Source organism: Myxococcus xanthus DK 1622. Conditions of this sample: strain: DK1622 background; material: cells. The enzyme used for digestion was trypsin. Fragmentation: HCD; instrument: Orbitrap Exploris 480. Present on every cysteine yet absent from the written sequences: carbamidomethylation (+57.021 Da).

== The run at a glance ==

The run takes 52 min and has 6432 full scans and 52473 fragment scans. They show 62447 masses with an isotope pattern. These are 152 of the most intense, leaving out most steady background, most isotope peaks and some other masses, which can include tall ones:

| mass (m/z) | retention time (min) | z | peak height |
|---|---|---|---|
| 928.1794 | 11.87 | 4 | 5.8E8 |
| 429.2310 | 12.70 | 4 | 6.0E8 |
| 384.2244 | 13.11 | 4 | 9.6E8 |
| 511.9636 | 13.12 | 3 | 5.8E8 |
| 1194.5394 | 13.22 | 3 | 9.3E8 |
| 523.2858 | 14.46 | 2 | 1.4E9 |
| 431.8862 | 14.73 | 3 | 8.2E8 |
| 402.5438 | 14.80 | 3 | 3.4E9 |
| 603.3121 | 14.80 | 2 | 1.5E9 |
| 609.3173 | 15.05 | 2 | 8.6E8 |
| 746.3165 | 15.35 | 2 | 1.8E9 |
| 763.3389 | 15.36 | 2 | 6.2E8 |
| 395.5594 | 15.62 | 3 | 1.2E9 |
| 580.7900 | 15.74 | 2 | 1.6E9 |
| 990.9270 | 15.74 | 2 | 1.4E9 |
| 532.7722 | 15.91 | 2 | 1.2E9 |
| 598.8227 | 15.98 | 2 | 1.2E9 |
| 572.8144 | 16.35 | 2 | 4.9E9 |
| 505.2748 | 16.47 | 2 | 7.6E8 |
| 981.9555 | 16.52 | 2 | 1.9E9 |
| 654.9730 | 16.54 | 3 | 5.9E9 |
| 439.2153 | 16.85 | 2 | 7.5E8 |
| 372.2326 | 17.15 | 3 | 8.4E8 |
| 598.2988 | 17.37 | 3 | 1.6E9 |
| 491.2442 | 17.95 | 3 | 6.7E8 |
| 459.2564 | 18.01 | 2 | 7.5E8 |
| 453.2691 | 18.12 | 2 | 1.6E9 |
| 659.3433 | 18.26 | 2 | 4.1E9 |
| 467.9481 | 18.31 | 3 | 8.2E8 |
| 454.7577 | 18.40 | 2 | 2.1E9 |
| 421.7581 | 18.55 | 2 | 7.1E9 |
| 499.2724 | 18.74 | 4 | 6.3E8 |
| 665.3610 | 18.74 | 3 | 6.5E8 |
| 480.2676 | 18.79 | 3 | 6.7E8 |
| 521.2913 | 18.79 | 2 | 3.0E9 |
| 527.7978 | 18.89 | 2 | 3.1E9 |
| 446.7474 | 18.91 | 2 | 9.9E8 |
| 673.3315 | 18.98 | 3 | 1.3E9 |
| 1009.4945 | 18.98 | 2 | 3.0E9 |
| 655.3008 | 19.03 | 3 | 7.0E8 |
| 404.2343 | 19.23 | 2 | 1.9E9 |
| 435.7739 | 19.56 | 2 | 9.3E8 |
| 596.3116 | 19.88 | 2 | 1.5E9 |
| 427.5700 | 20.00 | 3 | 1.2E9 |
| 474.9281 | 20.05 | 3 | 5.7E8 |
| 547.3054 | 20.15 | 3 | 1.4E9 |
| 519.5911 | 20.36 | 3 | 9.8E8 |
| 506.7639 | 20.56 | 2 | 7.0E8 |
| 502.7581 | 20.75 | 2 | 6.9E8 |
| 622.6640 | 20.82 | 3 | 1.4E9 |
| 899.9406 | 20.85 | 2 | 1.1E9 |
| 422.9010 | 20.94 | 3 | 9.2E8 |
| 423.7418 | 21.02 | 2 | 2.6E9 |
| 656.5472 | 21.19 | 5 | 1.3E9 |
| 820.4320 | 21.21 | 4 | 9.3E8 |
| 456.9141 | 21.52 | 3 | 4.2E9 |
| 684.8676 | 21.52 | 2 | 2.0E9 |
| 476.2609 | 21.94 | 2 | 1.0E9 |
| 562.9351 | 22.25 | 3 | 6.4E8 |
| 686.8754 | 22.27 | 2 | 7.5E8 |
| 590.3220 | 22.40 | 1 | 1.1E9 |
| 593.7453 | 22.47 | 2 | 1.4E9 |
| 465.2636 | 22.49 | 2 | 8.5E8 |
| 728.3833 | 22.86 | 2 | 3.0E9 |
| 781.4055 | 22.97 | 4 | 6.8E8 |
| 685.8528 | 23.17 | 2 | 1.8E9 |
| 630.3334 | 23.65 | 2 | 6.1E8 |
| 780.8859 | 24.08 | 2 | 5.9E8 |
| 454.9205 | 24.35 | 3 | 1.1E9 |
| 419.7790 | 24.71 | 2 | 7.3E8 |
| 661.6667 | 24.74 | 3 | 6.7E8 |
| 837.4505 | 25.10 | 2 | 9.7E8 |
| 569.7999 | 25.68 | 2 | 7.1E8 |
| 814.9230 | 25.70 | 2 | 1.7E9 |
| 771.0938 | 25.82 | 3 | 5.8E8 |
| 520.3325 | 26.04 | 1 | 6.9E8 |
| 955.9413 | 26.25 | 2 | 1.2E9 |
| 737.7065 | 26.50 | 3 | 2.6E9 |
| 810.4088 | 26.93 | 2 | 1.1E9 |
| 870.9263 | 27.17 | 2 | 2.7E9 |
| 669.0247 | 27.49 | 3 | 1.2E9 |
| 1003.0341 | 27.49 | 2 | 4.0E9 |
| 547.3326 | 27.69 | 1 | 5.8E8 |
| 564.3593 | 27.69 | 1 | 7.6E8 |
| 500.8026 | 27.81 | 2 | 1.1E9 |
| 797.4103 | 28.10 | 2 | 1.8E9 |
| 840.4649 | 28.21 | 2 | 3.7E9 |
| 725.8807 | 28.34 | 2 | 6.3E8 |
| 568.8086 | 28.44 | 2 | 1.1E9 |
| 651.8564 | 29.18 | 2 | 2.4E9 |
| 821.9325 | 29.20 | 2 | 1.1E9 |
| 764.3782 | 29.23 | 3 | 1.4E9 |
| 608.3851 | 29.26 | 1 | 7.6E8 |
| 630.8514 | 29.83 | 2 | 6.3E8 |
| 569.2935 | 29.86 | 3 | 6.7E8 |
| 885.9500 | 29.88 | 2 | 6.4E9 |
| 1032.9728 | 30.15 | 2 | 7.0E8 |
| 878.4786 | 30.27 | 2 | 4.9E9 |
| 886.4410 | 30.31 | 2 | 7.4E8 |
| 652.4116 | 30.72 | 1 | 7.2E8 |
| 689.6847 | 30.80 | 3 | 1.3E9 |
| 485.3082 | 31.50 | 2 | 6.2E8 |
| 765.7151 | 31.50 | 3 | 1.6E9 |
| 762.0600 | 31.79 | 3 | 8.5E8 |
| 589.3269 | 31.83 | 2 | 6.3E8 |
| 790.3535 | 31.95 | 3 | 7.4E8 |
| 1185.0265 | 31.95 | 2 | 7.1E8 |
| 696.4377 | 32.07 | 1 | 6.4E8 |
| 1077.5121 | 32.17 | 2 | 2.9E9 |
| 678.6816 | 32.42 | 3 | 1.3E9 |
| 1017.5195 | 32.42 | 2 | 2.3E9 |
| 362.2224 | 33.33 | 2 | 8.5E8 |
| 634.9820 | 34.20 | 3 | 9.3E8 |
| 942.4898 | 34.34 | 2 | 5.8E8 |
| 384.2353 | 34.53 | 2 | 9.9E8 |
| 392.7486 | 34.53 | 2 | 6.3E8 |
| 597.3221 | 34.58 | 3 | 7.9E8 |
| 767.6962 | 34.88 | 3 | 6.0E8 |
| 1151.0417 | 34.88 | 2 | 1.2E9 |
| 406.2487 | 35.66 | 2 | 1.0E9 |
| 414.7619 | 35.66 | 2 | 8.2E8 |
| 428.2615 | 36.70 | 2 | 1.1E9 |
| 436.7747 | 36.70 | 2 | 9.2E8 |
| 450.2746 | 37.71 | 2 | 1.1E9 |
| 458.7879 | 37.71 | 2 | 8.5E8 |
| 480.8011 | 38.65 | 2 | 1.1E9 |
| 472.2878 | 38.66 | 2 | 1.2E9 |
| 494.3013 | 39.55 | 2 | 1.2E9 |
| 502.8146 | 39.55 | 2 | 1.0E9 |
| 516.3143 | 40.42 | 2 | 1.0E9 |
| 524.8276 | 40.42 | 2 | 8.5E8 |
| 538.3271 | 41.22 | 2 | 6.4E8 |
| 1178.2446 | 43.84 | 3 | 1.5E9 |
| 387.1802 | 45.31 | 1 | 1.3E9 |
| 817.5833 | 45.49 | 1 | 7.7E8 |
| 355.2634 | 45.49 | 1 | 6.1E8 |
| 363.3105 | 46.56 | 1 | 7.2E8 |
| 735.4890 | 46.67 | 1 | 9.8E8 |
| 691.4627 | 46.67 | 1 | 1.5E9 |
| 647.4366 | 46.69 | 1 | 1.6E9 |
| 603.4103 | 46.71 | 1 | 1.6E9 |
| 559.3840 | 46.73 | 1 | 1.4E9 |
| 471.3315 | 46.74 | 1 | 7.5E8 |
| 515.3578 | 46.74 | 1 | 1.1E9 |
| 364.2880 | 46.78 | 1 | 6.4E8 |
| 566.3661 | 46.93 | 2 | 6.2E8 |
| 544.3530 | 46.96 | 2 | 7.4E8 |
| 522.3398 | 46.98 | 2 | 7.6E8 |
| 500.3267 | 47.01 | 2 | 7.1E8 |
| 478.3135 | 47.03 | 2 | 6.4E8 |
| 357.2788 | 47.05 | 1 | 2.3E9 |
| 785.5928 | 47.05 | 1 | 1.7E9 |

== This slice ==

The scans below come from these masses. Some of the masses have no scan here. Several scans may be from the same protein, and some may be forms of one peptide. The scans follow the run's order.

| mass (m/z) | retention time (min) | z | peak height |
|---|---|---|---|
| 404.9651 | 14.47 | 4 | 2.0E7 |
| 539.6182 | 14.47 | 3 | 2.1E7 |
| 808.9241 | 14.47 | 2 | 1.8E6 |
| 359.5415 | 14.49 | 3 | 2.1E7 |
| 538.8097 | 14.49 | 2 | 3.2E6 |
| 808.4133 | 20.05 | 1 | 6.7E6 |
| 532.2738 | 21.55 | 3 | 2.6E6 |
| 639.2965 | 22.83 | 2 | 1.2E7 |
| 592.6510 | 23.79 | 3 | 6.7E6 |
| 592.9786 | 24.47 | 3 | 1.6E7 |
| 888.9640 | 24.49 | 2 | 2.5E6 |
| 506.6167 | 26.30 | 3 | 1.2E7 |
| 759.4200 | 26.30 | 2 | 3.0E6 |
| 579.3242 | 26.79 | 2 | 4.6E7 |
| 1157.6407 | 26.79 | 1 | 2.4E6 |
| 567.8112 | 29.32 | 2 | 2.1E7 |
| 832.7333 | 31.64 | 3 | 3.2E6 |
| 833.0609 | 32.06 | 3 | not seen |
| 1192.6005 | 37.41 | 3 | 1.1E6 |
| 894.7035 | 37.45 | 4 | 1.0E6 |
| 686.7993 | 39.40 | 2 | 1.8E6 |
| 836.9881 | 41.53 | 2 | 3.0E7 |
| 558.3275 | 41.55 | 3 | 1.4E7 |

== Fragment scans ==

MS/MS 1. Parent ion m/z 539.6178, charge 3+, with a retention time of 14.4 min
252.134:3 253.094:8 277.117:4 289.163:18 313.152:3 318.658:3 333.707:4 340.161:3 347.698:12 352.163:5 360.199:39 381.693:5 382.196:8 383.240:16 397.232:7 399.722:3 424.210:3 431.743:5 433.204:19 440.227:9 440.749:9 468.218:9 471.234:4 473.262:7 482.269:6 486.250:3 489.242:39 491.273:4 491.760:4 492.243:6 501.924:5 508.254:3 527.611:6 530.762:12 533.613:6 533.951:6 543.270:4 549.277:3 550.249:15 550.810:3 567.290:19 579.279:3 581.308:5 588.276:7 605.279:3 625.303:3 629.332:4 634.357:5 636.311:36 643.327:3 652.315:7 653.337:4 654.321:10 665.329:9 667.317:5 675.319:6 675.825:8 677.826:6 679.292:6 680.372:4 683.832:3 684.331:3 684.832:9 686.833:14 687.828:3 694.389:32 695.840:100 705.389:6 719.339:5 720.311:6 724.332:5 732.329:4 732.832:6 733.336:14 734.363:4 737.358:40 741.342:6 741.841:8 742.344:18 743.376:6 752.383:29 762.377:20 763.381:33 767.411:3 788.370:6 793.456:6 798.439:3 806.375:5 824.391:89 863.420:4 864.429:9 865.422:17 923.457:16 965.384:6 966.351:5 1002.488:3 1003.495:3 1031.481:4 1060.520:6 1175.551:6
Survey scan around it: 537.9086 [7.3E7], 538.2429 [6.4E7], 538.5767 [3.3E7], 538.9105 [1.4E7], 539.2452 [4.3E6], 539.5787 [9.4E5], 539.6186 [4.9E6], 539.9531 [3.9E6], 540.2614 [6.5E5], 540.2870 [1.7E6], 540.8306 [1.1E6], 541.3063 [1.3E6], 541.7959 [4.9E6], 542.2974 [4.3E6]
Possible peptides: {"LLSKDHVSTFEAGGR": "99%"}
Fragment matches:
253.094	int. DH
277.117	int. FE
289.163	y3
318.658	y6^2
347.698	b6^2
352.163	int. DHV
360.199	y4
397.232	b7^2
431.743	b8-18^2
440.749	b8^2
468.218	int. SKDH
471.234	y5-18
482.269	b9-18^2
489.242	y5
491.273	b9^2
501.924	y14^3
530.762	y10^2
533.613	precursor-18^3
533.951	precursor-18^3+i
588.276	y11^2
629.332	b11^2
636.311	y6
686.833	y13-18^2
694.389	b6
695.840	y13^2
737.358	y7
743.376	y14-18^2
752.383	y14^2
793.456	b7
806.375	y8-18
824.391	y8
923.457	y9
1060.520	y10
1175.551	y11

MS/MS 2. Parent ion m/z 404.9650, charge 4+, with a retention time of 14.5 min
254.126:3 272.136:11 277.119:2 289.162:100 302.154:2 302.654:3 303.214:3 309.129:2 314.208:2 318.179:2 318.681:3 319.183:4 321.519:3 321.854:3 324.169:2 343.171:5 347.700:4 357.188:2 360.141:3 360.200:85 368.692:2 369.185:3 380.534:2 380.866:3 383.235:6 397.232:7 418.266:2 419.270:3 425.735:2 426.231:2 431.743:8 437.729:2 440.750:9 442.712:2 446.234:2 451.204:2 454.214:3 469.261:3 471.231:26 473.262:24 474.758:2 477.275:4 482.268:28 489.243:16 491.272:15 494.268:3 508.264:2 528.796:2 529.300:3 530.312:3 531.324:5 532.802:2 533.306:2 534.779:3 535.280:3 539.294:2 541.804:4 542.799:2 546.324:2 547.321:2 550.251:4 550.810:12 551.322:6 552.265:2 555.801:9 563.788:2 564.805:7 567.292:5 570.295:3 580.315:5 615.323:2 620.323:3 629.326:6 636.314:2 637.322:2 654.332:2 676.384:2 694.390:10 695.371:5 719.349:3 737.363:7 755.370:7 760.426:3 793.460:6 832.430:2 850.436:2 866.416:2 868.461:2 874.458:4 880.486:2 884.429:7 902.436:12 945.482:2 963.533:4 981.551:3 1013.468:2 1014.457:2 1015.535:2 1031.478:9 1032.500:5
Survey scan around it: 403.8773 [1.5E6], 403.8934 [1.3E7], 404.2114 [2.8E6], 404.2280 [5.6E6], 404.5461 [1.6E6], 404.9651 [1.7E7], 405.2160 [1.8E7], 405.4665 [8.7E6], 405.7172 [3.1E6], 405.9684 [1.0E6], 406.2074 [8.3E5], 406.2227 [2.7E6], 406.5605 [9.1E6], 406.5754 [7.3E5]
Same neutral mass as scan 1, in a different charge state and at about the same time. Recurring here: that scan's b8^2, b9^2, b11^2, y3, y4, y5, y6 and y7.
Possible peptides: {"LLSKDHVSTFEAGGR": "99%"}
Fragment matches:
272.136	y3-17
277.119	int. FE
289.162	y3
314.208	b3
324.169	int. HVS
343.171	y4-17
347.700	b6^2
360.200	y4
369.185	y7^2
397.232	b7^2
431.743	b8-18^2
440.750	b8^2
471.231	y5-18
482.268	b9-18^2
489.243	y5
491.272	b9^2
555.801	b10-18^2
564.805	b10^2
620.323	b11-18^2
629.326	b11^2
636.314	y6
676.384	b6-18
694.390	b6
719.349	y7-18
737.363	y7
793.460	b7
880.486	b8
963.533	b9-18
981.551	b9

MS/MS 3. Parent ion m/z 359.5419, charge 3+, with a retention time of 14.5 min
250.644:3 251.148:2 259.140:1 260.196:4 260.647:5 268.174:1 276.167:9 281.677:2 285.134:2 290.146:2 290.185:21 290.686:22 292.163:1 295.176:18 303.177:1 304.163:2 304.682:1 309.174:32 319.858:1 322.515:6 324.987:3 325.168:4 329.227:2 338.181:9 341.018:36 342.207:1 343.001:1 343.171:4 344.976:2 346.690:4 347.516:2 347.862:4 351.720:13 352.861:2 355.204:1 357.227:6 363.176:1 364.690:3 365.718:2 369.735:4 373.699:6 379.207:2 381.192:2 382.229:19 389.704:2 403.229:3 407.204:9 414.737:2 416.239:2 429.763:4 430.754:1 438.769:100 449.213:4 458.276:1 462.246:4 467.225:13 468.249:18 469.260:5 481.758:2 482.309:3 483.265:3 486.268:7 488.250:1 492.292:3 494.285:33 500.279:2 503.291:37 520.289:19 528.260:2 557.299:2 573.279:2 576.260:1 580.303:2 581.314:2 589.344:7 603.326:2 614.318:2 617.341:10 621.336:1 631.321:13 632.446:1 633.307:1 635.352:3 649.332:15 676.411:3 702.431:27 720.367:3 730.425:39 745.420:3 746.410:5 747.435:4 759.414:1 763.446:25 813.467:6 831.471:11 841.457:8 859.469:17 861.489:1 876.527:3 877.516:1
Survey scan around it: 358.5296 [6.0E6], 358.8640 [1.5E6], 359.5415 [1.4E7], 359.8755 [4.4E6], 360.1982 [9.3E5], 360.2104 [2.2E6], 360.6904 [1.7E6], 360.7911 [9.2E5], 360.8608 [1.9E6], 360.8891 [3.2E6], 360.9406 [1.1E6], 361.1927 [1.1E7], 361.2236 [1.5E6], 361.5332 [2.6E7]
Possible peptides: {"AELSRYPIK": "99%"}
Fragment matches:
260.196	y2
357.227	int. LSR
382.229	y6^2
407.204	int. SRY
429.763	y7-18^2
438.769	y7^2
486.268	int. ELSR
494.285	y8-18^2
503.291	y8^2
520.289	int. LSRY
557.299	b5
676.411	y5
720.367	b6
746.410	y6-17
763.446	y6
876.527	y7

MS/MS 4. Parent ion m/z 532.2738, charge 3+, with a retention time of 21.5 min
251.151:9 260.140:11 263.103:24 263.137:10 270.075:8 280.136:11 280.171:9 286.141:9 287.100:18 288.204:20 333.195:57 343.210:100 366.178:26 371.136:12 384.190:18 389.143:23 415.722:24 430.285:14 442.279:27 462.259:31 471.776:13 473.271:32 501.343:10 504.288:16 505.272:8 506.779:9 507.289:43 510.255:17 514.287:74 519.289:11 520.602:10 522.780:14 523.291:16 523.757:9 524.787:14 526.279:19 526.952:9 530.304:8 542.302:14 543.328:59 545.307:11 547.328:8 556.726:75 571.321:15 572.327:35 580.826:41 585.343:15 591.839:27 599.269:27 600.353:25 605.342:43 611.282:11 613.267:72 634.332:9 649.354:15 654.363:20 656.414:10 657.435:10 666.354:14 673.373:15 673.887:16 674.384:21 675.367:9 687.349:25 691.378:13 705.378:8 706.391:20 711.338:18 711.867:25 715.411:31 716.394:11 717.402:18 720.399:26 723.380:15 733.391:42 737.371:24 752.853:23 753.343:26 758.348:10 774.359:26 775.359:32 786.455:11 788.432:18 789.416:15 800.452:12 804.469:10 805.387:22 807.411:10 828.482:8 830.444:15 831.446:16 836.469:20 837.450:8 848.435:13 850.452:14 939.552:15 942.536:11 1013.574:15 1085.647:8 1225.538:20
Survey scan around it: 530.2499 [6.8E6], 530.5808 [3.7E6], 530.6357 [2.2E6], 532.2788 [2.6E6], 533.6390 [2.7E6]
Possible peptides: {"GNDFFANINKPSAAK isolated at M+1": "90%"}
Fragment matches:
270.075	b3-17
287.100	b3
471.776	y9^2
473.271	y5
507.289	y10^2
580.826	y11^2
654.363	y12^2
711.867	y13^2
715.411	y7
828.482	y8
942.536	y9
1013.574	y10

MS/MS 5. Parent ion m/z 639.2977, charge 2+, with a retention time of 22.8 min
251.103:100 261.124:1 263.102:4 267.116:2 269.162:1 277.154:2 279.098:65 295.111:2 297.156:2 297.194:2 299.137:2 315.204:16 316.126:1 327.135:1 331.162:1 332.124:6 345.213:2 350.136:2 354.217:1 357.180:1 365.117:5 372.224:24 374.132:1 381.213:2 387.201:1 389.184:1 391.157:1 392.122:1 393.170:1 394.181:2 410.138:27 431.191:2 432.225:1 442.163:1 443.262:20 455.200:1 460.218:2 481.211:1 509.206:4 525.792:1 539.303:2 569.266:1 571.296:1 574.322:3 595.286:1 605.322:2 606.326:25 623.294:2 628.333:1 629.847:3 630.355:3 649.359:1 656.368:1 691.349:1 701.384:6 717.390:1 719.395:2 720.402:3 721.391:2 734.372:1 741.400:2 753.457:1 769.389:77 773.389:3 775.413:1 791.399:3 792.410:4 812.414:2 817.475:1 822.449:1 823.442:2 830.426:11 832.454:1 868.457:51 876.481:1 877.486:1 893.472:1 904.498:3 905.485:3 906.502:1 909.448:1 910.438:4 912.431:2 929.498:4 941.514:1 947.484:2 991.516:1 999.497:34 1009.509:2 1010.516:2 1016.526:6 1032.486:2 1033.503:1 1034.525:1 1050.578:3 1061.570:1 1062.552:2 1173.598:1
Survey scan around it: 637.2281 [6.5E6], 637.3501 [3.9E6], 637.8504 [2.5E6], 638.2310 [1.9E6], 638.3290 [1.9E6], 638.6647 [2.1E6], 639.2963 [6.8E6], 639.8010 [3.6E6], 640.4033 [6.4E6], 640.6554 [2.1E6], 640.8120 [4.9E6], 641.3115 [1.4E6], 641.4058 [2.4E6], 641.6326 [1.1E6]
Possible peptides: {"DYMVYYAGPAK": "99%"}
Fragment matches:
251.103	a2
267.116	int. YM-28
279.098	b2
295.111	int. YM
297.156	int. AGPA
297.194	y3-18
299.137	int. YY-28
315.204	y3
327.135	int. YY
372.224	y4
389.184	int. YAGP
394.181	int. YMV
410.138	b3
443.262	y5
481.211	a4
509.206	b4
606.326	y6
769.389	y7
868.457	y8
999.497	y9

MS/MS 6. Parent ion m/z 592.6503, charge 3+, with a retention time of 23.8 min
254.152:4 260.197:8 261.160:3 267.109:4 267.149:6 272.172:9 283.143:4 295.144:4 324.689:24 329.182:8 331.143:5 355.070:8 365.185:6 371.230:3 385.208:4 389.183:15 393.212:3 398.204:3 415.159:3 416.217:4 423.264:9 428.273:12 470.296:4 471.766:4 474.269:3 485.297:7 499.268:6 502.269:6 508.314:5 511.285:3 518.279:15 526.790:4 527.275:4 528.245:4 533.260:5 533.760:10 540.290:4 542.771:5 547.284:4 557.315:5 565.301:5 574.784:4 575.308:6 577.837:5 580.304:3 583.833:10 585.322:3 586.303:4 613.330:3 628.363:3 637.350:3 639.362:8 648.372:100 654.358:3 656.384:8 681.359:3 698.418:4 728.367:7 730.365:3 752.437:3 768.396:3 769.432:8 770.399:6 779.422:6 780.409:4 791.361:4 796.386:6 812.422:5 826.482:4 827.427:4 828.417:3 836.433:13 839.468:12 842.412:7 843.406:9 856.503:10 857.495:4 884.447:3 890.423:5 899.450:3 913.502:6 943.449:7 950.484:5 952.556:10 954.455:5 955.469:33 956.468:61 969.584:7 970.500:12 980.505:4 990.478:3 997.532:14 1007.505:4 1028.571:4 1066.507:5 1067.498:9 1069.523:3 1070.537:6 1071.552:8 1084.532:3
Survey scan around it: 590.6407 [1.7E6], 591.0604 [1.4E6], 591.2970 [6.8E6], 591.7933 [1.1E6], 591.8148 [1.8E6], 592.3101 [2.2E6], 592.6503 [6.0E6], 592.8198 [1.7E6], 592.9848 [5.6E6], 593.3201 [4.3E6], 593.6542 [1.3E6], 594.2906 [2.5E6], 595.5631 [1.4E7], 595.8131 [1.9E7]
Possible peptides: {"IKEVLDAGNGMPQYLK": "99%"}
Fragment matches:
260.197	y2
324.689	y5^2
371.230	b3
389.183	int. PQY
423.264	y3
470.296	b4
499.268	b10^2
502.269	int. PQYL
648.372	y5
698.418	b6
769.432	b7
779.422	y6
826.482	b8
836.433	y7
950.484	y8
980.505	b10-17
990.478	y9-17
997.532	b10
1007.505	y9

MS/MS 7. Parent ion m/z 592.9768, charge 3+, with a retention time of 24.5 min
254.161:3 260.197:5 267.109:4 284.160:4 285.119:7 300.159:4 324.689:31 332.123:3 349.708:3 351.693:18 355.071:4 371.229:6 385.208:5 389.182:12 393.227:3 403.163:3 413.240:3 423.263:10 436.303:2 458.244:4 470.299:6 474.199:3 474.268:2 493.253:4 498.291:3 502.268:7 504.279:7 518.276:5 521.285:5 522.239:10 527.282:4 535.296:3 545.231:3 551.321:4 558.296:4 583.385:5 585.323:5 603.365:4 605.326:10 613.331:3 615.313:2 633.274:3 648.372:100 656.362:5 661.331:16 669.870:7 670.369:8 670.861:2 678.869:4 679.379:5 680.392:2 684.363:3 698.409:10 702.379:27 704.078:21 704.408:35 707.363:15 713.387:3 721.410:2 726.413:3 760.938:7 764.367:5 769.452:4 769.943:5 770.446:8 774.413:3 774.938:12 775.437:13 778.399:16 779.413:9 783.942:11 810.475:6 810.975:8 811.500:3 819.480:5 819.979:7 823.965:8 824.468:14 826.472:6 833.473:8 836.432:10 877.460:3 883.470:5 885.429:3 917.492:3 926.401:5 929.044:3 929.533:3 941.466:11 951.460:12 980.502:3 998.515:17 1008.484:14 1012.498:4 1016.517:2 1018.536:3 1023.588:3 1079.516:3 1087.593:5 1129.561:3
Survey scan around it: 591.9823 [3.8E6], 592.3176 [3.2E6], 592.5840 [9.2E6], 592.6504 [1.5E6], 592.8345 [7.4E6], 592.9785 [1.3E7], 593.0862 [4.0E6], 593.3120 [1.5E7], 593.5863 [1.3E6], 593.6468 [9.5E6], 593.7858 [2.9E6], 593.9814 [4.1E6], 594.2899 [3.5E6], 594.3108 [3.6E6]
Against scan 6, this peptide measures about 0.98 Da heavier. Shared peaks include scan 6's b6, b8, y2, y3, y5, y5^2, y6 and y7. Moved by the same mass: scan 6's b10 to 998.515, y8 to 951.460, y9 to 1008.484.
Possible peptides: {"IKEVLDAGN[Deamidated]GMPQYLK": "99%"}
Fragment matches:
260.197	y2
324.689	y5^2
349.708	b6^2
371.229	b3
389.182	int. PQY
423.263	y3
470.299	b4
502.268	int. PQYL
551.321	y4
583.385	b5
648.372	y5
680.392	b6-18
698.409	b6
769.452	b7
779.413	y6
826.472	b8
836.432	y7
951.460	y8
980.502	b10-18
998.515	b10
1008.484	y9
1079.516	y10
1129.561	b11

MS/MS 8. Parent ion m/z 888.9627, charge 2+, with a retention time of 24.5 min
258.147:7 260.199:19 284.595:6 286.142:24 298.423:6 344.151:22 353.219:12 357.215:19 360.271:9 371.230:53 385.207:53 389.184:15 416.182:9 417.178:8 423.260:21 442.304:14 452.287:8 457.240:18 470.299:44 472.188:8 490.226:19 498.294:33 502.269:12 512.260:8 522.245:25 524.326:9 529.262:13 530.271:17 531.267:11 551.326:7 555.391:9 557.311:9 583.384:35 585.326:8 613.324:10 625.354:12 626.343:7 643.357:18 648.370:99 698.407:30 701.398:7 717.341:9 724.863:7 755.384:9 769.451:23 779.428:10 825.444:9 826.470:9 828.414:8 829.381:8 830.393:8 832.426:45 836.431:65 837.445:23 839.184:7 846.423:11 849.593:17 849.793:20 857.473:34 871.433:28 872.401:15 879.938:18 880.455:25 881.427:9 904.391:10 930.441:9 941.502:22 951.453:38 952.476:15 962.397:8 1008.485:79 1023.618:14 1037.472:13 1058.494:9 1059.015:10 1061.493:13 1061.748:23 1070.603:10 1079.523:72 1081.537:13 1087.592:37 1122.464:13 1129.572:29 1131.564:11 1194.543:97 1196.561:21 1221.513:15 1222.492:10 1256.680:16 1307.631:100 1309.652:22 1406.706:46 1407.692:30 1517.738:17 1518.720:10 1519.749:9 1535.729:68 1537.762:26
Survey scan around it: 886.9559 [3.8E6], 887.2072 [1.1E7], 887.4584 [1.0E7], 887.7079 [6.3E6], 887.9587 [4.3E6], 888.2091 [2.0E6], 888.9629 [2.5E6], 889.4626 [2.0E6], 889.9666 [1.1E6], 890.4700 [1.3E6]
The same neutral mass as scan 7, at another charge and at about the same time. Shared peaks include scan 7's y2, y3, y4, y5, y7, y8, y9 and y10.
Possible peptides: {"IKEVLDAGN[Deamidated]GMPQYLK": "99%"}
Fragment matches:
258.147	int. KE
260.199	y2
353.219	b3-18
357.215	int. KEV
371.230	b3
389.184	int. PQY
423.260	y3
442.304	a4
452.287	b4-18
470.299	b4
502.269	int. PQYL
551.326	y4
555.391	a5
583.384	b5
648.370	y5
698.407	b6
769.451	b7
826.470	b8
832.426	y15^2
836.431	y7
880.455	precursor-17^2
941.502	b9
951.453	y8
1008.485	y9
1079.523	y10
1129.572	b11
1194.543	y11
1307.631	y12
1406.706	y13
1517.738	b14
1518.720	y14-17
1535.729	y14

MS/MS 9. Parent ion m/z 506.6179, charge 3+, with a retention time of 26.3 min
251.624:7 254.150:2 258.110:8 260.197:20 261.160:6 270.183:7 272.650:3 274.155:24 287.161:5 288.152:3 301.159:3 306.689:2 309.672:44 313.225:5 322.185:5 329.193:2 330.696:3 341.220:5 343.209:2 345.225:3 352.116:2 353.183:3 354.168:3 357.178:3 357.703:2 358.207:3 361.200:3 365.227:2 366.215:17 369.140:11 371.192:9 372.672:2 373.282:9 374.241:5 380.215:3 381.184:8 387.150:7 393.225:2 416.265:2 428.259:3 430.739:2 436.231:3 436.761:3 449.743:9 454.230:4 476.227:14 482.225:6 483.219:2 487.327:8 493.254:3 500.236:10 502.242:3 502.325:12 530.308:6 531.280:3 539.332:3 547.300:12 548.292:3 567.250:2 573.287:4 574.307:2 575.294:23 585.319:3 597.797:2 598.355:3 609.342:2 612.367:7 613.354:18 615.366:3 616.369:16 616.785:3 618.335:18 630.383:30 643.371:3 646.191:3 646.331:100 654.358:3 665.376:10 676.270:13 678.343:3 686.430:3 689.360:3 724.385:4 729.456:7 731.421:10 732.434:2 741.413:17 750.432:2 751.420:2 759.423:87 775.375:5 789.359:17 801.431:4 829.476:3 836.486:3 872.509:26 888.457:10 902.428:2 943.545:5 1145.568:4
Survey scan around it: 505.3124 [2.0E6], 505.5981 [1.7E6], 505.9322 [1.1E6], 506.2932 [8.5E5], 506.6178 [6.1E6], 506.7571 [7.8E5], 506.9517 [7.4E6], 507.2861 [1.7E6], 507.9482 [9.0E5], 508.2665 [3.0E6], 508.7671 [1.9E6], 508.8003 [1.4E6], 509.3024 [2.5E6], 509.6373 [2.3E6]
Possible peptides: {"GFRDVALEQEILK": "99%"}
Fragment matches:
258.110	int. EQ
260.197	y2
288.152	b5^2
306.689	y5-18^2
353.183	int. LEQ-18
361.200	b3
369.140	int. EQE-18
371.192	int. LEQ
373.282	y3
380.215	b7^2
387.150	int. EQE
436.761	y7^2
476.227	b4
500.236	int. LEQE
502.325	y4
547.300	a5
573.287	b10^2
575.294	b5
612.367	y5-18
613.354	y5-17
618.335	a6
630.383	y5
646.331	b6
731.421	a7
741.413	b7-18
759.423	b7
872.509	y7
888.457	b8
943.545	y8
1145.568	b10

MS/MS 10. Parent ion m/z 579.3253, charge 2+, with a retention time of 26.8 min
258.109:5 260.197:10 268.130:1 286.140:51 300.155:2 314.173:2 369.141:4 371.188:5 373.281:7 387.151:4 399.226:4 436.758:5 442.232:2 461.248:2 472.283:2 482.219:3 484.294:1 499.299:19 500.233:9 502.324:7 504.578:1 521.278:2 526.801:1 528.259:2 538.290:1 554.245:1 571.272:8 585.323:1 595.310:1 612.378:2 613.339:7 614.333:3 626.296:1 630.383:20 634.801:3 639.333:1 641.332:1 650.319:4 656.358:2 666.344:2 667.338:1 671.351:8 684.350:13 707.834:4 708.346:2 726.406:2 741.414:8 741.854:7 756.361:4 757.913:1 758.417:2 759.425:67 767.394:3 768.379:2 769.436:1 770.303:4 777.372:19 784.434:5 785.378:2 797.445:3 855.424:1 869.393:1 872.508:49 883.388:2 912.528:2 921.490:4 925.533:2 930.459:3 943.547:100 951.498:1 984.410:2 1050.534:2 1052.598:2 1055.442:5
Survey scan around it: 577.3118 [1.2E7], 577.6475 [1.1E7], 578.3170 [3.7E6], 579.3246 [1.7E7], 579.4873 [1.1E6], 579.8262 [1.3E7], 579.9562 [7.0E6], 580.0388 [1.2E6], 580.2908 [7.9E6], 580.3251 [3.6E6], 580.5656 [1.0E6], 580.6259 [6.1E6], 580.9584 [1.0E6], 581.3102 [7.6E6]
Compared with scan 9, this peptide measures about 360.20 Da lighter. The peaks in common include that scan's y2, y3, y4, y5, y7, y7^2 and y8. Moved by the same mass: scan 9's b6 to 286.140 (b3 here), b7 to 399.226 (b4 here).
Possible peptides: {"DVALEQEILK": "99%"}
Fragment matches:
258.109	int. EQ
260.197	y2
268.130	b3-18
286.140	b3
314.173	int. ALE
369.141	int. EQE-18
373.281	y3
387.151	int. EQE
399.226	b4
436.758	y7^2
442.232	int. ALEQ
500.233	int. LEQE
502.324	y4
612.378	y5-18
630.383	y5
741.414	y6-18
759.425	y6
872.508	y7
925.533	y8-18
943.547	y8

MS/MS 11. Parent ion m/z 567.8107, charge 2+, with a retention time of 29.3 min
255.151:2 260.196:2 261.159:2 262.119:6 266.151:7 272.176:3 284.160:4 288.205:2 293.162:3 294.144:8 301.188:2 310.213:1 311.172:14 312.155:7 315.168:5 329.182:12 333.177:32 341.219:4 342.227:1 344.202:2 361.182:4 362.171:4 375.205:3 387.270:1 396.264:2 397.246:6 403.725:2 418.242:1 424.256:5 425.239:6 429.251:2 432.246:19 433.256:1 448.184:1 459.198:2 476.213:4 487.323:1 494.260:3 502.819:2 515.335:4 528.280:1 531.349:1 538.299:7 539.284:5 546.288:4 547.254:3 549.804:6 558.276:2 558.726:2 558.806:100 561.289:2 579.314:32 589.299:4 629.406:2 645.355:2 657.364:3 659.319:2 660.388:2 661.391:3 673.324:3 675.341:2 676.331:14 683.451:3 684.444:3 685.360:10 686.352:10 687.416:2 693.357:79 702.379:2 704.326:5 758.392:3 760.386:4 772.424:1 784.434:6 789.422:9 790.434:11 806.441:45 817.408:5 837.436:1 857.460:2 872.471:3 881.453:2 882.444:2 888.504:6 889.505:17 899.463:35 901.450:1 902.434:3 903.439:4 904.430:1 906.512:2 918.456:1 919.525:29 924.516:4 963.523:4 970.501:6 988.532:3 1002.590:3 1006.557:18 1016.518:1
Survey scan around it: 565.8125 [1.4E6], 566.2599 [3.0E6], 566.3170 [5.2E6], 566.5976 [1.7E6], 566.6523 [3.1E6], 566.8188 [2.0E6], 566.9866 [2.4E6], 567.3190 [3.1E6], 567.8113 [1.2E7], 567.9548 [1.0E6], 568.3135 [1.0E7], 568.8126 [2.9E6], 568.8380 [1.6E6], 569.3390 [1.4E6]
Possible peptides: {"QSLLNFVDAK": "99%"}
Fragment matches:
262.119	int. NF
301.188	a3
311.172	b3-18
312.155	b3-17
315.168	y3-18
329.182	b3
333.177	y3
341.219	int. LLN
362.171	int. FVD
375.205	int. LNF
403.725	y7^2
424.256	b4-18
425.239	b4-17
432.246	y4
476.213	int. NFVD
538.299	b5-18
539.284	b5-17
558.806	precursor-18^2
579.314	y5
675.341	y6-18
676.331	y6-17
686.352	b6-17
693.357	y6
784.434	b7-18
789.422	y7-17
806.441	y7
899.463	b8-18
919.525	y8
970.501	b9-18
1006.557	y9

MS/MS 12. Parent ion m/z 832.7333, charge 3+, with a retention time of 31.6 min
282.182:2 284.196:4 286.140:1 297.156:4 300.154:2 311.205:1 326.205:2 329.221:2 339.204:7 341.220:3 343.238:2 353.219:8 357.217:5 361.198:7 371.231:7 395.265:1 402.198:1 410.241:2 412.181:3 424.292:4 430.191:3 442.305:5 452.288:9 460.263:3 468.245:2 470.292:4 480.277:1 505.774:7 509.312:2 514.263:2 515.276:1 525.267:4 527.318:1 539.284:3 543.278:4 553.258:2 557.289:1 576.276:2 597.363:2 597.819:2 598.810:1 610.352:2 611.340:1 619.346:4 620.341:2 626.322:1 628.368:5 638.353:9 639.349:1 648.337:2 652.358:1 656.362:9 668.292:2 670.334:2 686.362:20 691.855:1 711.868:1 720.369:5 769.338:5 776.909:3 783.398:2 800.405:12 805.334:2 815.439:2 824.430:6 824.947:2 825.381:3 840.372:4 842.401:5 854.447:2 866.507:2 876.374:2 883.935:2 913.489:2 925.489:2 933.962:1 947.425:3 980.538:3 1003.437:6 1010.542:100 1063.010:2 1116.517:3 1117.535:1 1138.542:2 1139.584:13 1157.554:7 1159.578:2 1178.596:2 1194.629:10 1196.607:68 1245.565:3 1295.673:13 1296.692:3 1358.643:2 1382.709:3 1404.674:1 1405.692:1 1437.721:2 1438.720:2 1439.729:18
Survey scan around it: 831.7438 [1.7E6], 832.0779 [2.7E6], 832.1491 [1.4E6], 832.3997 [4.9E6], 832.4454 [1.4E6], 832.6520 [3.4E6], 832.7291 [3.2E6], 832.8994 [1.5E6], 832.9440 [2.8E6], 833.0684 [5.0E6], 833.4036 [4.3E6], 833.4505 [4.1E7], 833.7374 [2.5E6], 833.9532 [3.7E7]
Possible peptides: {"EVNTGNNLPAQIELYATDGDAYK": "90%"}
Fragment matches:
412.181	y8-17^2
553.258	y5
668.292	y6
769.338	y7
825.381	b8-17
840.372	y8
842.401	b8
1003.437	y9
1116.517	y10
1138.542	b11
1245.565	y11
1358.643	y12
Probable second peptide in the scan: LLGSVGEPINPEVWR/2 at m/z 833.45, with b3 284.196, y2 361.198, b4 371.231, y3 460.263, b6 527.318, b7 656.362, y5 686.362, y6 800.405, y7 913.489, b10 980.538, y8 1010.542, y9 1139.584, y10 1196.607, y11 1295.673, y12 1382.709, y13 1439.729

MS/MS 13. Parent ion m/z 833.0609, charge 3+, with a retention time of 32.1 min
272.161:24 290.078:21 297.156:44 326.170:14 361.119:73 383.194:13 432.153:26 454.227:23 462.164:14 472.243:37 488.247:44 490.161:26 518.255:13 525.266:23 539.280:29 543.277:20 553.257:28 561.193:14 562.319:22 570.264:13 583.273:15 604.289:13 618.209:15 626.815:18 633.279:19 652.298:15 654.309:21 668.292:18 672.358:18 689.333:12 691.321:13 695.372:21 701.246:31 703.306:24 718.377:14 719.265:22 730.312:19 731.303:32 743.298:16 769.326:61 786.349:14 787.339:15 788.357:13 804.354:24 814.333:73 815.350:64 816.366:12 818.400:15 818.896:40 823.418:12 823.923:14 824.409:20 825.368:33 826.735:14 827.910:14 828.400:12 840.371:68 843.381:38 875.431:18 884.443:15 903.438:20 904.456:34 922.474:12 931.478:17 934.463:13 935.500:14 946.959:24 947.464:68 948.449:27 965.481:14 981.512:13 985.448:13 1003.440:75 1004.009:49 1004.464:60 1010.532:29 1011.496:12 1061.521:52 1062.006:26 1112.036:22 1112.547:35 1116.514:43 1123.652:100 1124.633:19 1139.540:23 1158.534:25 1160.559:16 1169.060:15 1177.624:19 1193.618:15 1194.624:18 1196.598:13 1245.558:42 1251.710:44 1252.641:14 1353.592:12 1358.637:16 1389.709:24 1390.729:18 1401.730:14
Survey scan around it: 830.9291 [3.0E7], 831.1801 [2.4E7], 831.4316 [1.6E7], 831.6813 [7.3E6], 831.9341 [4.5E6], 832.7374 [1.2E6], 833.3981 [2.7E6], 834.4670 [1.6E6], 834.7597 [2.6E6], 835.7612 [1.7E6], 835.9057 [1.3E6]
Possible peptides: {"EVNTGN[Deamidated]NLPAQIELYATDGDAYK": "30%", "EVNTGNN[Deamidated]LPAQIELYATDGDAYK": "30%", "EVN[Deamidated]TGNNLPAQIELYATDGDAYK": "30%"}
Localization is not certain.
Fragment matches for the first candidate:
297.156	int. PAQ
539.280	int. PAQIE
553.257	y5
668.292	y6
730.312	b7
769.326	y7
818.896	y15-18^2
825.368	b8-18
827.910	y15^2
840.371	y8
843.381	b8
875.431	y16-18^2
884.443	y16^2
1003.440	y9
1116.514	y10
1139.540	b11
1245.558	y11
1252.641	b12
1358.637	y12

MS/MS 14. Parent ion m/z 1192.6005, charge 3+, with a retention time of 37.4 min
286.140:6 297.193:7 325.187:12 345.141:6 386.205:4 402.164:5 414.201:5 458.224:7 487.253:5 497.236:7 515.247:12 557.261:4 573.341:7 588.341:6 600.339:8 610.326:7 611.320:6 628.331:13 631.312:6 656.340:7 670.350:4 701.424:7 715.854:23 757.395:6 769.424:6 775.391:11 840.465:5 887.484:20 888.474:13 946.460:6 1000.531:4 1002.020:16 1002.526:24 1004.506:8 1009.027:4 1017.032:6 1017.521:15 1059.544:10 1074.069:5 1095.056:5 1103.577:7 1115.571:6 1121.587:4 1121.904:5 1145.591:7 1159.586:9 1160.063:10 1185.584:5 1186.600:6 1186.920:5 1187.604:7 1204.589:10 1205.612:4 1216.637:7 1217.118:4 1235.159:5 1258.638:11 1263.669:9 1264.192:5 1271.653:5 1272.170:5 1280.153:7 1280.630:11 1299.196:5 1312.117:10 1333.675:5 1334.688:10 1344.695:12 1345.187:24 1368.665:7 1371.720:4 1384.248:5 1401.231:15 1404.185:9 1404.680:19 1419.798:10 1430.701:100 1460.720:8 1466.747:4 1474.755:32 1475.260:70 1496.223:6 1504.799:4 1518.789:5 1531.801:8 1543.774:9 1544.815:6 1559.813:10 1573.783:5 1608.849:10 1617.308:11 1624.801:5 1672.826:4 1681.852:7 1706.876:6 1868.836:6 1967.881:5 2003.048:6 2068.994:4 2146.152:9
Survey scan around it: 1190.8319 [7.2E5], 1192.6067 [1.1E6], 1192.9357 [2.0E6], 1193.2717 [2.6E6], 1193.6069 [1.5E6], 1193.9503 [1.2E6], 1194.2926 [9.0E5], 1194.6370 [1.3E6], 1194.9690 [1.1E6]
Possible peptides: {"ITQDGIFLEQLEADPAKYLPETTDGELGGEVVK": "99%"}
Fragment matches:
286.140	int. DGI
297.193	int. PAK
325.187	b3-18
345.141	int. TQD
402.164	int. TQDG
414.201	int. QDGI
458.224	b4
487.253	a5
497.236	b5-18
515.247	b5
573.341	int. PAKYL
588.341	y6
600.339	a6
610.326	b6-18
628.331	b6
701.424	y7
715.854	y14^2
757.395	b7-18
775.391	b7
887.484	y9
888.474	b8
1002.020	y19^2
1002.526	y10
1017.032	b18^2
1017.521	b9
1059.544	y20^2
1095.056	y21^2
1103.577	y11
1145.591	b10
1159.586	y22^2
1186.600	b21^2
1186.920	precursor-17^3
1187.604	y12-17
1204.589	y12
1271.653	y24-17^2
1280.153	y24^2
1333.675	y13
1344.695	y25^2
1345.187	b24^2
1401.231	y26^2
1430.701	y14
1474.755	y27^2
1475.260	y27^2+i
1543.774	y15
1559.813	y29^2
1573.783	b14
1617.308	y30^2
1672.826	y31-17^2
1706.876	y16
2003.048	y19
2146.152	b19
Probable second peptide in the scan: AVSAGAQAIALGDADVVVVGGMESMSNAPYISHTMR/3 at m/z 1192.58, with b5 386.205, b8 656.340, b9 769.424, b10 840.465, y8 1004.506, y18 1967.881

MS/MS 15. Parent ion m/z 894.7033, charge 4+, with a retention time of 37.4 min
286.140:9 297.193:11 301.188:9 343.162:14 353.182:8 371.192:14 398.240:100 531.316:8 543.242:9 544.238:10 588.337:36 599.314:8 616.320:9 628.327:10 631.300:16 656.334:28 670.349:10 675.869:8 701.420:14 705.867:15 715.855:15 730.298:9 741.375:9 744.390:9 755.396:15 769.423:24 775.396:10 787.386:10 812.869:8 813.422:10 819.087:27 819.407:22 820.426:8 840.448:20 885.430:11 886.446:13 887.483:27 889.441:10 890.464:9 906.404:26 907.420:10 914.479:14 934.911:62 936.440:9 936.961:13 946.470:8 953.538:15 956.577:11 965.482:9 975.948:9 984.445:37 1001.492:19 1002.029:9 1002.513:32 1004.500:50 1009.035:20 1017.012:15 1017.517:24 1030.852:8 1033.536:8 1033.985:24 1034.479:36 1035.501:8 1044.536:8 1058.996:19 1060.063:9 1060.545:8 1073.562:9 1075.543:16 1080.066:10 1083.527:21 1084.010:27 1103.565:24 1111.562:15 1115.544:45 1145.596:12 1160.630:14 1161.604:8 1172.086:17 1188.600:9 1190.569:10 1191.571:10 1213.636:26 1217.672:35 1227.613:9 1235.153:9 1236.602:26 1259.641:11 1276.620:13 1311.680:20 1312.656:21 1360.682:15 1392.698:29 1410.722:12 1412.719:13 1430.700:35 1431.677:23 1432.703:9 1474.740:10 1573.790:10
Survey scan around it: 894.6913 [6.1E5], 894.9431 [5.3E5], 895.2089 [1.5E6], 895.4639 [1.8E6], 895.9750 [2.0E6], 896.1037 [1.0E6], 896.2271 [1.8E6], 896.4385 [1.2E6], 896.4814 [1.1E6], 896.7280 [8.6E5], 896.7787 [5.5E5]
The same neutral mass as scan 14, at another charge and at about the same time. Recurring here: scan 14's y7, y9, y10, y11, y14, y14^2, y19^2 and y27^2.
Possible peptides: {"ITQDGIFLEQLEADPAKYLPETTDGELGGEVVK": "90%"}
Fragment matches:
286.140	int. DGI
297.193	int. PAK
343.162	int. GGEV
353.182	int. LEQ-18
371.192	int. LEQ
531.316	y5
588.337	y6
628.327	b6
701.420	y7
715.855	y14^2
775.396	b7
813.422	y8-17
887.483	y9
890.464	precursor-17^4
1002.029	y19^2
1002.513	y10
1017.012	b18^2
1017.517	b9
1073.562	b19^2
1103.565	y11
1145.596	b10
1392.698	y26-17^2
1430.700	y14
1474.740	y27^2
1573.790	b14
Probable second peptide in the scan: AVSAGAQAIALGDADVVVVGGMESMSNAPYISHTMR/4 at m/z 894.69, with y5 631.300, b8 656.334, b9 769.423, b11 953.538, y8 1004.500, y9 1075.543, y11 1276.620, b16 1410.722

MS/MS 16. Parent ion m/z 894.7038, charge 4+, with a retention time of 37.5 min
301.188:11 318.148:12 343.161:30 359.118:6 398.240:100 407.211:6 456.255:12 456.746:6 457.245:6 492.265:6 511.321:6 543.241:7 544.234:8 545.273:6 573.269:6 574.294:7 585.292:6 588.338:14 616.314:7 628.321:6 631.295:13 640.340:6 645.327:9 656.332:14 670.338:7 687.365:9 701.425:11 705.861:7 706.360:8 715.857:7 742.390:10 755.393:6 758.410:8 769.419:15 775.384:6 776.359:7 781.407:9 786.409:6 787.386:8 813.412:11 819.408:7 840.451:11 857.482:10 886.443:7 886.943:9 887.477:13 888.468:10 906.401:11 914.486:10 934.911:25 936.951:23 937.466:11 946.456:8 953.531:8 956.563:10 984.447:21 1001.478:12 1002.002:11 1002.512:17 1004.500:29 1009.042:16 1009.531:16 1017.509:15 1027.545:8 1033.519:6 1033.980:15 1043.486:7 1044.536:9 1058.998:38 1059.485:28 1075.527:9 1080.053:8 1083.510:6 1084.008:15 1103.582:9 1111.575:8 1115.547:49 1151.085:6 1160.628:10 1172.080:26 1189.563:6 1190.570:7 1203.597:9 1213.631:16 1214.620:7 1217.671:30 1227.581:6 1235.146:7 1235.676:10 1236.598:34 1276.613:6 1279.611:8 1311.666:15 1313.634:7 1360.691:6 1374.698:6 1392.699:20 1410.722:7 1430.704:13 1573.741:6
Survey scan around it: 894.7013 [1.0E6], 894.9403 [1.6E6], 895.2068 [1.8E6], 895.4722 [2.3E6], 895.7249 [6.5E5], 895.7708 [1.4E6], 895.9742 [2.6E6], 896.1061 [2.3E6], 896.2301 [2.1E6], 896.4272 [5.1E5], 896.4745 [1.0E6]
The same precursor as scan 15 and at about the same time. Shared peaks include that scan's b7, b9, y6, y7, y9, y10, y14 and y14^2.
Possible peptides: {"ITQDGIFLEQLEADPAKYLPETTDGELGGEVVK": "90%"}
Fragment matches:
407.211	y8-17^2
588.338	y6
628.321	b6
701.425	y7
715.857	y14^2
775.384	b7
887.477	y9
888.468	b8
1002.002	y19^2
1002.512	y10
1017.509	b9
1392.699	y26-17^2
1430.704	y14
1573.741	b14
Probable second peptide in the scan: AVSAGAQAIALGDADVVVVGGMESMSNAPYISHTMR/4 at m/z 894.69, with b7 585.292, y5 631.295, b8 656.332, b9 769.419, b10 840.451, b11 953.531, y9 1075.527, y10 1189.563, b16 1410.722

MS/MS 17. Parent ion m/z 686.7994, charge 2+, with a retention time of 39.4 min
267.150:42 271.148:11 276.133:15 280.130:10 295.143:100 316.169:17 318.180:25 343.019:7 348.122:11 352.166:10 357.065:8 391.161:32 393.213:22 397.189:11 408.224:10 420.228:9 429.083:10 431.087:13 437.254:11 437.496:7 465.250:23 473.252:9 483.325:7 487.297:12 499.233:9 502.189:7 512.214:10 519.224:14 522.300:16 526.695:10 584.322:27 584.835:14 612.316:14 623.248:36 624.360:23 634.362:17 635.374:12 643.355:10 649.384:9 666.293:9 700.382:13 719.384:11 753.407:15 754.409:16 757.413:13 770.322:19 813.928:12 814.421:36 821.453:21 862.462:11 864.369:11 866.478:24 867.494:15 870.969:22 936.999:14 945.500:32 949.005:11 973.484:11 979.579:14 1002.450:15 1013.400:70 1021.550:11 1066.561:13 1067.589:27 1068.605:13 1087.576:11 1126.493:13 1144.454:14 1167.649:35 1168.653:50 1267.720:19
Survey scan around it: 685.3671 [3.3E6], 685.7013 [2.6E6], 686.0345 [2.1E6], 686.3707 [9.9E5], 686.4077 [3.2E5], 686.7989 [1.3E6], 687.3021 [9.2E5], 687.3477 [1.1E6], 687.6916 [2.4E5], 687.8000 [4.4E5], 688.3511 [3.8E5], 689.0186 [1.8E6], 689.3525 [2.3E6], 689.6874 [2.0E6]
Possible peptides: {"MTDFQFQDMLP": "60%"}
Fragment matches:
348.122	b3
623.248	b5
770.322	b6
1013.400	b8
1144.454	b9

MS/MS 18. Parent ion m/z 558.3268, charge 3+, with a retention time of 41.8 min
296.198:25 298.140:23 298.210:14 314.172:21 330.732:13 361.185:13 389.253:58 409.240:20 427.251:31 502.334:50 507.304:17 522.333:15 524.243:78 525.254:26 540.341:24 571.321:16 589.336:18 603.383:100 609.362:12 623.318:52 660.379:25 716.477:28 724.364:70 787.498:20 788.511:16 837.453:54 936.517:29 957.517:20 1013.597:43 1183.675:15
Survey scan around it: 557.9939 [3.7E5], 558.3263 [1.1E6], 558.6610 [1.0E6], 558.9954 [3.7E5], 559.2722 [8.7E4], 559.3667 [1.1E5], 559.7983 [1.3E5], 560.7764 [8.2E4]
Possible peptides: {"TFLQVAPEALTLLTR": "99%"}
Fragment matches:
298.140	int. APE
389.253	y3
502.334	y4
507.304	y9^2
571.321	b5-18
589.336	b5
603.383	y5
660.379	b6
716.477	y6
787.498	y7
957.517	b9
1013.597	y9
Probable second peptide in the scan: EALIIPVVITVYADR/3 at m/z 557.99, with b3 314.172, y3 361.185, y4 524.243, b5 540.341, y5 623.318, y6 724.364, y7 837.453, y8 936.517

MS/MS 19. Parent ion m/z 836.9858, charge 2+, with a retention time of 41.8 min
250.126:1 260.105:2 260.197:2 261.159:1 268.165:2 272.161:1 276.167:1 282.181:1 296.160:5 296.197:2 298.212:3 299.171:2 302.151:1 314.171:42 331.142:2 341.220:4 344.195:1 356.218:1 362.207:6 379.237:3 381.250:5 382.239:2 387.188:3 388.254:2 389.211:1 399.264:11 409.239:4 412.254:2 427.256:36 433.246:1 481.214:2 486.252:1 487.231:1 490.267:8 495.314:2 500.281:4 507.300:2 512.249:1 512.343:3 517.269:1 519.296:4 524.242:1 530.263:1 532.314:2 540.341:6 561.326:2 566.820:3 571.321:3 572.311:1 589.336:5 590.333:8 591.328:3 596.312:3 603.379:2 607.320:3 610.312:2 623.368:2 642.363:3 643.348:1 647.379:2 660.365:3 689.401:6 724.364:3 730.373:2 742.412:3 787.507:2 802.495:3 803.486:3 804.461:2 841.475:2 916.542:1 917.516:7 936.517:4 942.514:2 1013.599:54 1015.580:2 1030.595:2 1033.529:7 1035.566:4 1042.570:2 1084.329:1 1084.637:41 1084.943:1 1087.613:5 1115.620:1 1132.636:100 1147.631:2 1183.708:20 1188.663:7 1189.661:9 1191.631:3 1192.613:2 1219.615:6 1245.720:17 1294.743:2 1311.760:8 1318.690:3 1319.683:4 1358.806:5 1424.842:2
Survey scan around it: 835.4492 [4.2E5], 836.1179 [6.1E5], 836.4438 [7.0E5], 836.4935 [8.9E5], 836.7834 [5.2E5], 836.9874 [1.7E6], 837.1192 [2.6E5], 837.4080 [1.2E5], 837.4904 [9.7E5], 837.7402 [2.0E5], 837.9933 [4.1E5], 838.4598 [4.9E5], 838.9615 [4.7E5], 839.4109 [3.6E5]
Same neutral mass as scan 18, at another charge and at about the same time. Shared peaks include that scan's b5, b6, y5, y7, y9 and y9^2.
Possible peptides: {"TFLQVAPEALTLLTR": "99%"}
Fragment matches:
268.165	int. VAP
276.167	y2
296.160	int. EAL-18
299.171	int. QVA
314.171	int. EAL
344.195	b3-18
362.207	b3
412.254	int. LQVA
490.267	b4
507.300	y9^2
571.321	b5-18
572.311	b5-17
589.336	b5
603.379	y5
642.363	b6-18
643.348	b6-17
647.379	y12-18^2
660.365	b6
787.507	y7
916.542	y8
1013.599	y9
1084.637	y10
1183.708	y11
1294.743	y12-17
1311.760	y12
1424.842	y13
Probable second peptide in the scan: LQVEHPVTEWVTGLDLVAMQIK/3 at m/z 836.11, with y2 260.197, b3 341.220, y3 388.254, y4 519.296, y5 590.333, b5 607.320, y6 689.401, y8 917.516, y9 1030.595, b9 1033.529, y10 1087.613, y11 1188.663, b10 1219.615

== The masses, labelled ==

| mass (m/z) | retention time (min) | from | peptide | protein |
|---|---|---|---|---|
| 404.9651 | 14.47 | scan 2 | LLSKDHVSTFEAGGR | fumB |
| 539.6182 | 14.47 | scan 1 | LLSKDHVSTFEAGGR | fumB |
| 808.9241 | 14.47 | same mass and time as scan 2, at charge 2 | LLSKDHVSTFEAGGR | fumB |
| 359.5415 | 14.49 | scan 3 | AELSRYPIK | fumB |
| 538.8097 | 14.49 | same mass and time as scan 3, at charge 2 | AELSRYPIK | fumB |
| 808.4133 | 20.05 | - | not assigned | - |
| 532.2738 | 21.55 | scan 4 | GNDFFANINKPSAAK isolated at M+1 | fumB |
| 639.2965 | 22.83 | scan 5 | DYMVYYAGPAK | fumB |
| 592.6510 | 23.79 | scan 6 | IKEVLDAGNGMPQYLK | fumB |
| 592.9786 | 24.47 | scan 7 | IKEVLDAGN[Deamidated]GMPQYLK | fumB |
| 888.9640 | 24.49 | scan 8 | IKEVLDAGN[Deamidated]GMPQYLK | fumB |
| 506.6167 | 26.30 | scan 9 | GFRDVALEQEILK | fumB |
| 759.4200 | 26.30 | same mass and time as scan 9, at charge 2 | GFRDVALEQEILK | fumB |
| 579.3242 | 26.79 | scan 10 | DVALEQEILK | fumB |
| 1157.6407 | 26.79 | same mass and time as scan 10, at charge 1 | DVALEQEILK | fumB |
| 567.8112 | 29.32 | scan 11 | QSLLNFVDAK | fumB |
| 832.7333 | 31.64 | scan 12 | EVNTGNNLPAQIELYATDGDAYK | fumB |
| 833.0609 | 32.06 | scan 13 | EVNTGN[Deamidated]NLPAQIELYATDGDAYK (site uncertain) | fumB |
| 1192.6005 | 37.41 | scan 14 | ITQDGIFLEQLEADPAKYLPETTDGELGGEVVK | fumB |
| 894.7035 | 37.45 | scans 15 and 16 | ITQDGIFLEQLEADPAKYLPETTDGELGGEVVK | fumB |
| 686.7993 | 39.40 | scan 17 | MTDFQFQDMLP (uncertain) | fumB, if the peptide is right |
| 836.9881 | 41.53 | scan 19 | TFLQVAPEALTLLTR | fumB |
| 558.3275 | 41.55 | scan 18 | TFLQVAPEALTLLTR | fumB |

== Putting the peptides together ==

- Scans 1, 2, 3, 4, 5, 6, 7, 8, 9, 10, 11, 12, 13, 14, 15, 16, 18 and 19: 11 peptides of Fumarate hydratase class I (fumB, Q1D7K8). These scans cover residues 45-74, 179-201, 228-237, 288-300, 350-382, 394-402, 422-448 and 553-567 of its 569 residues. Scan 17 may belong here too.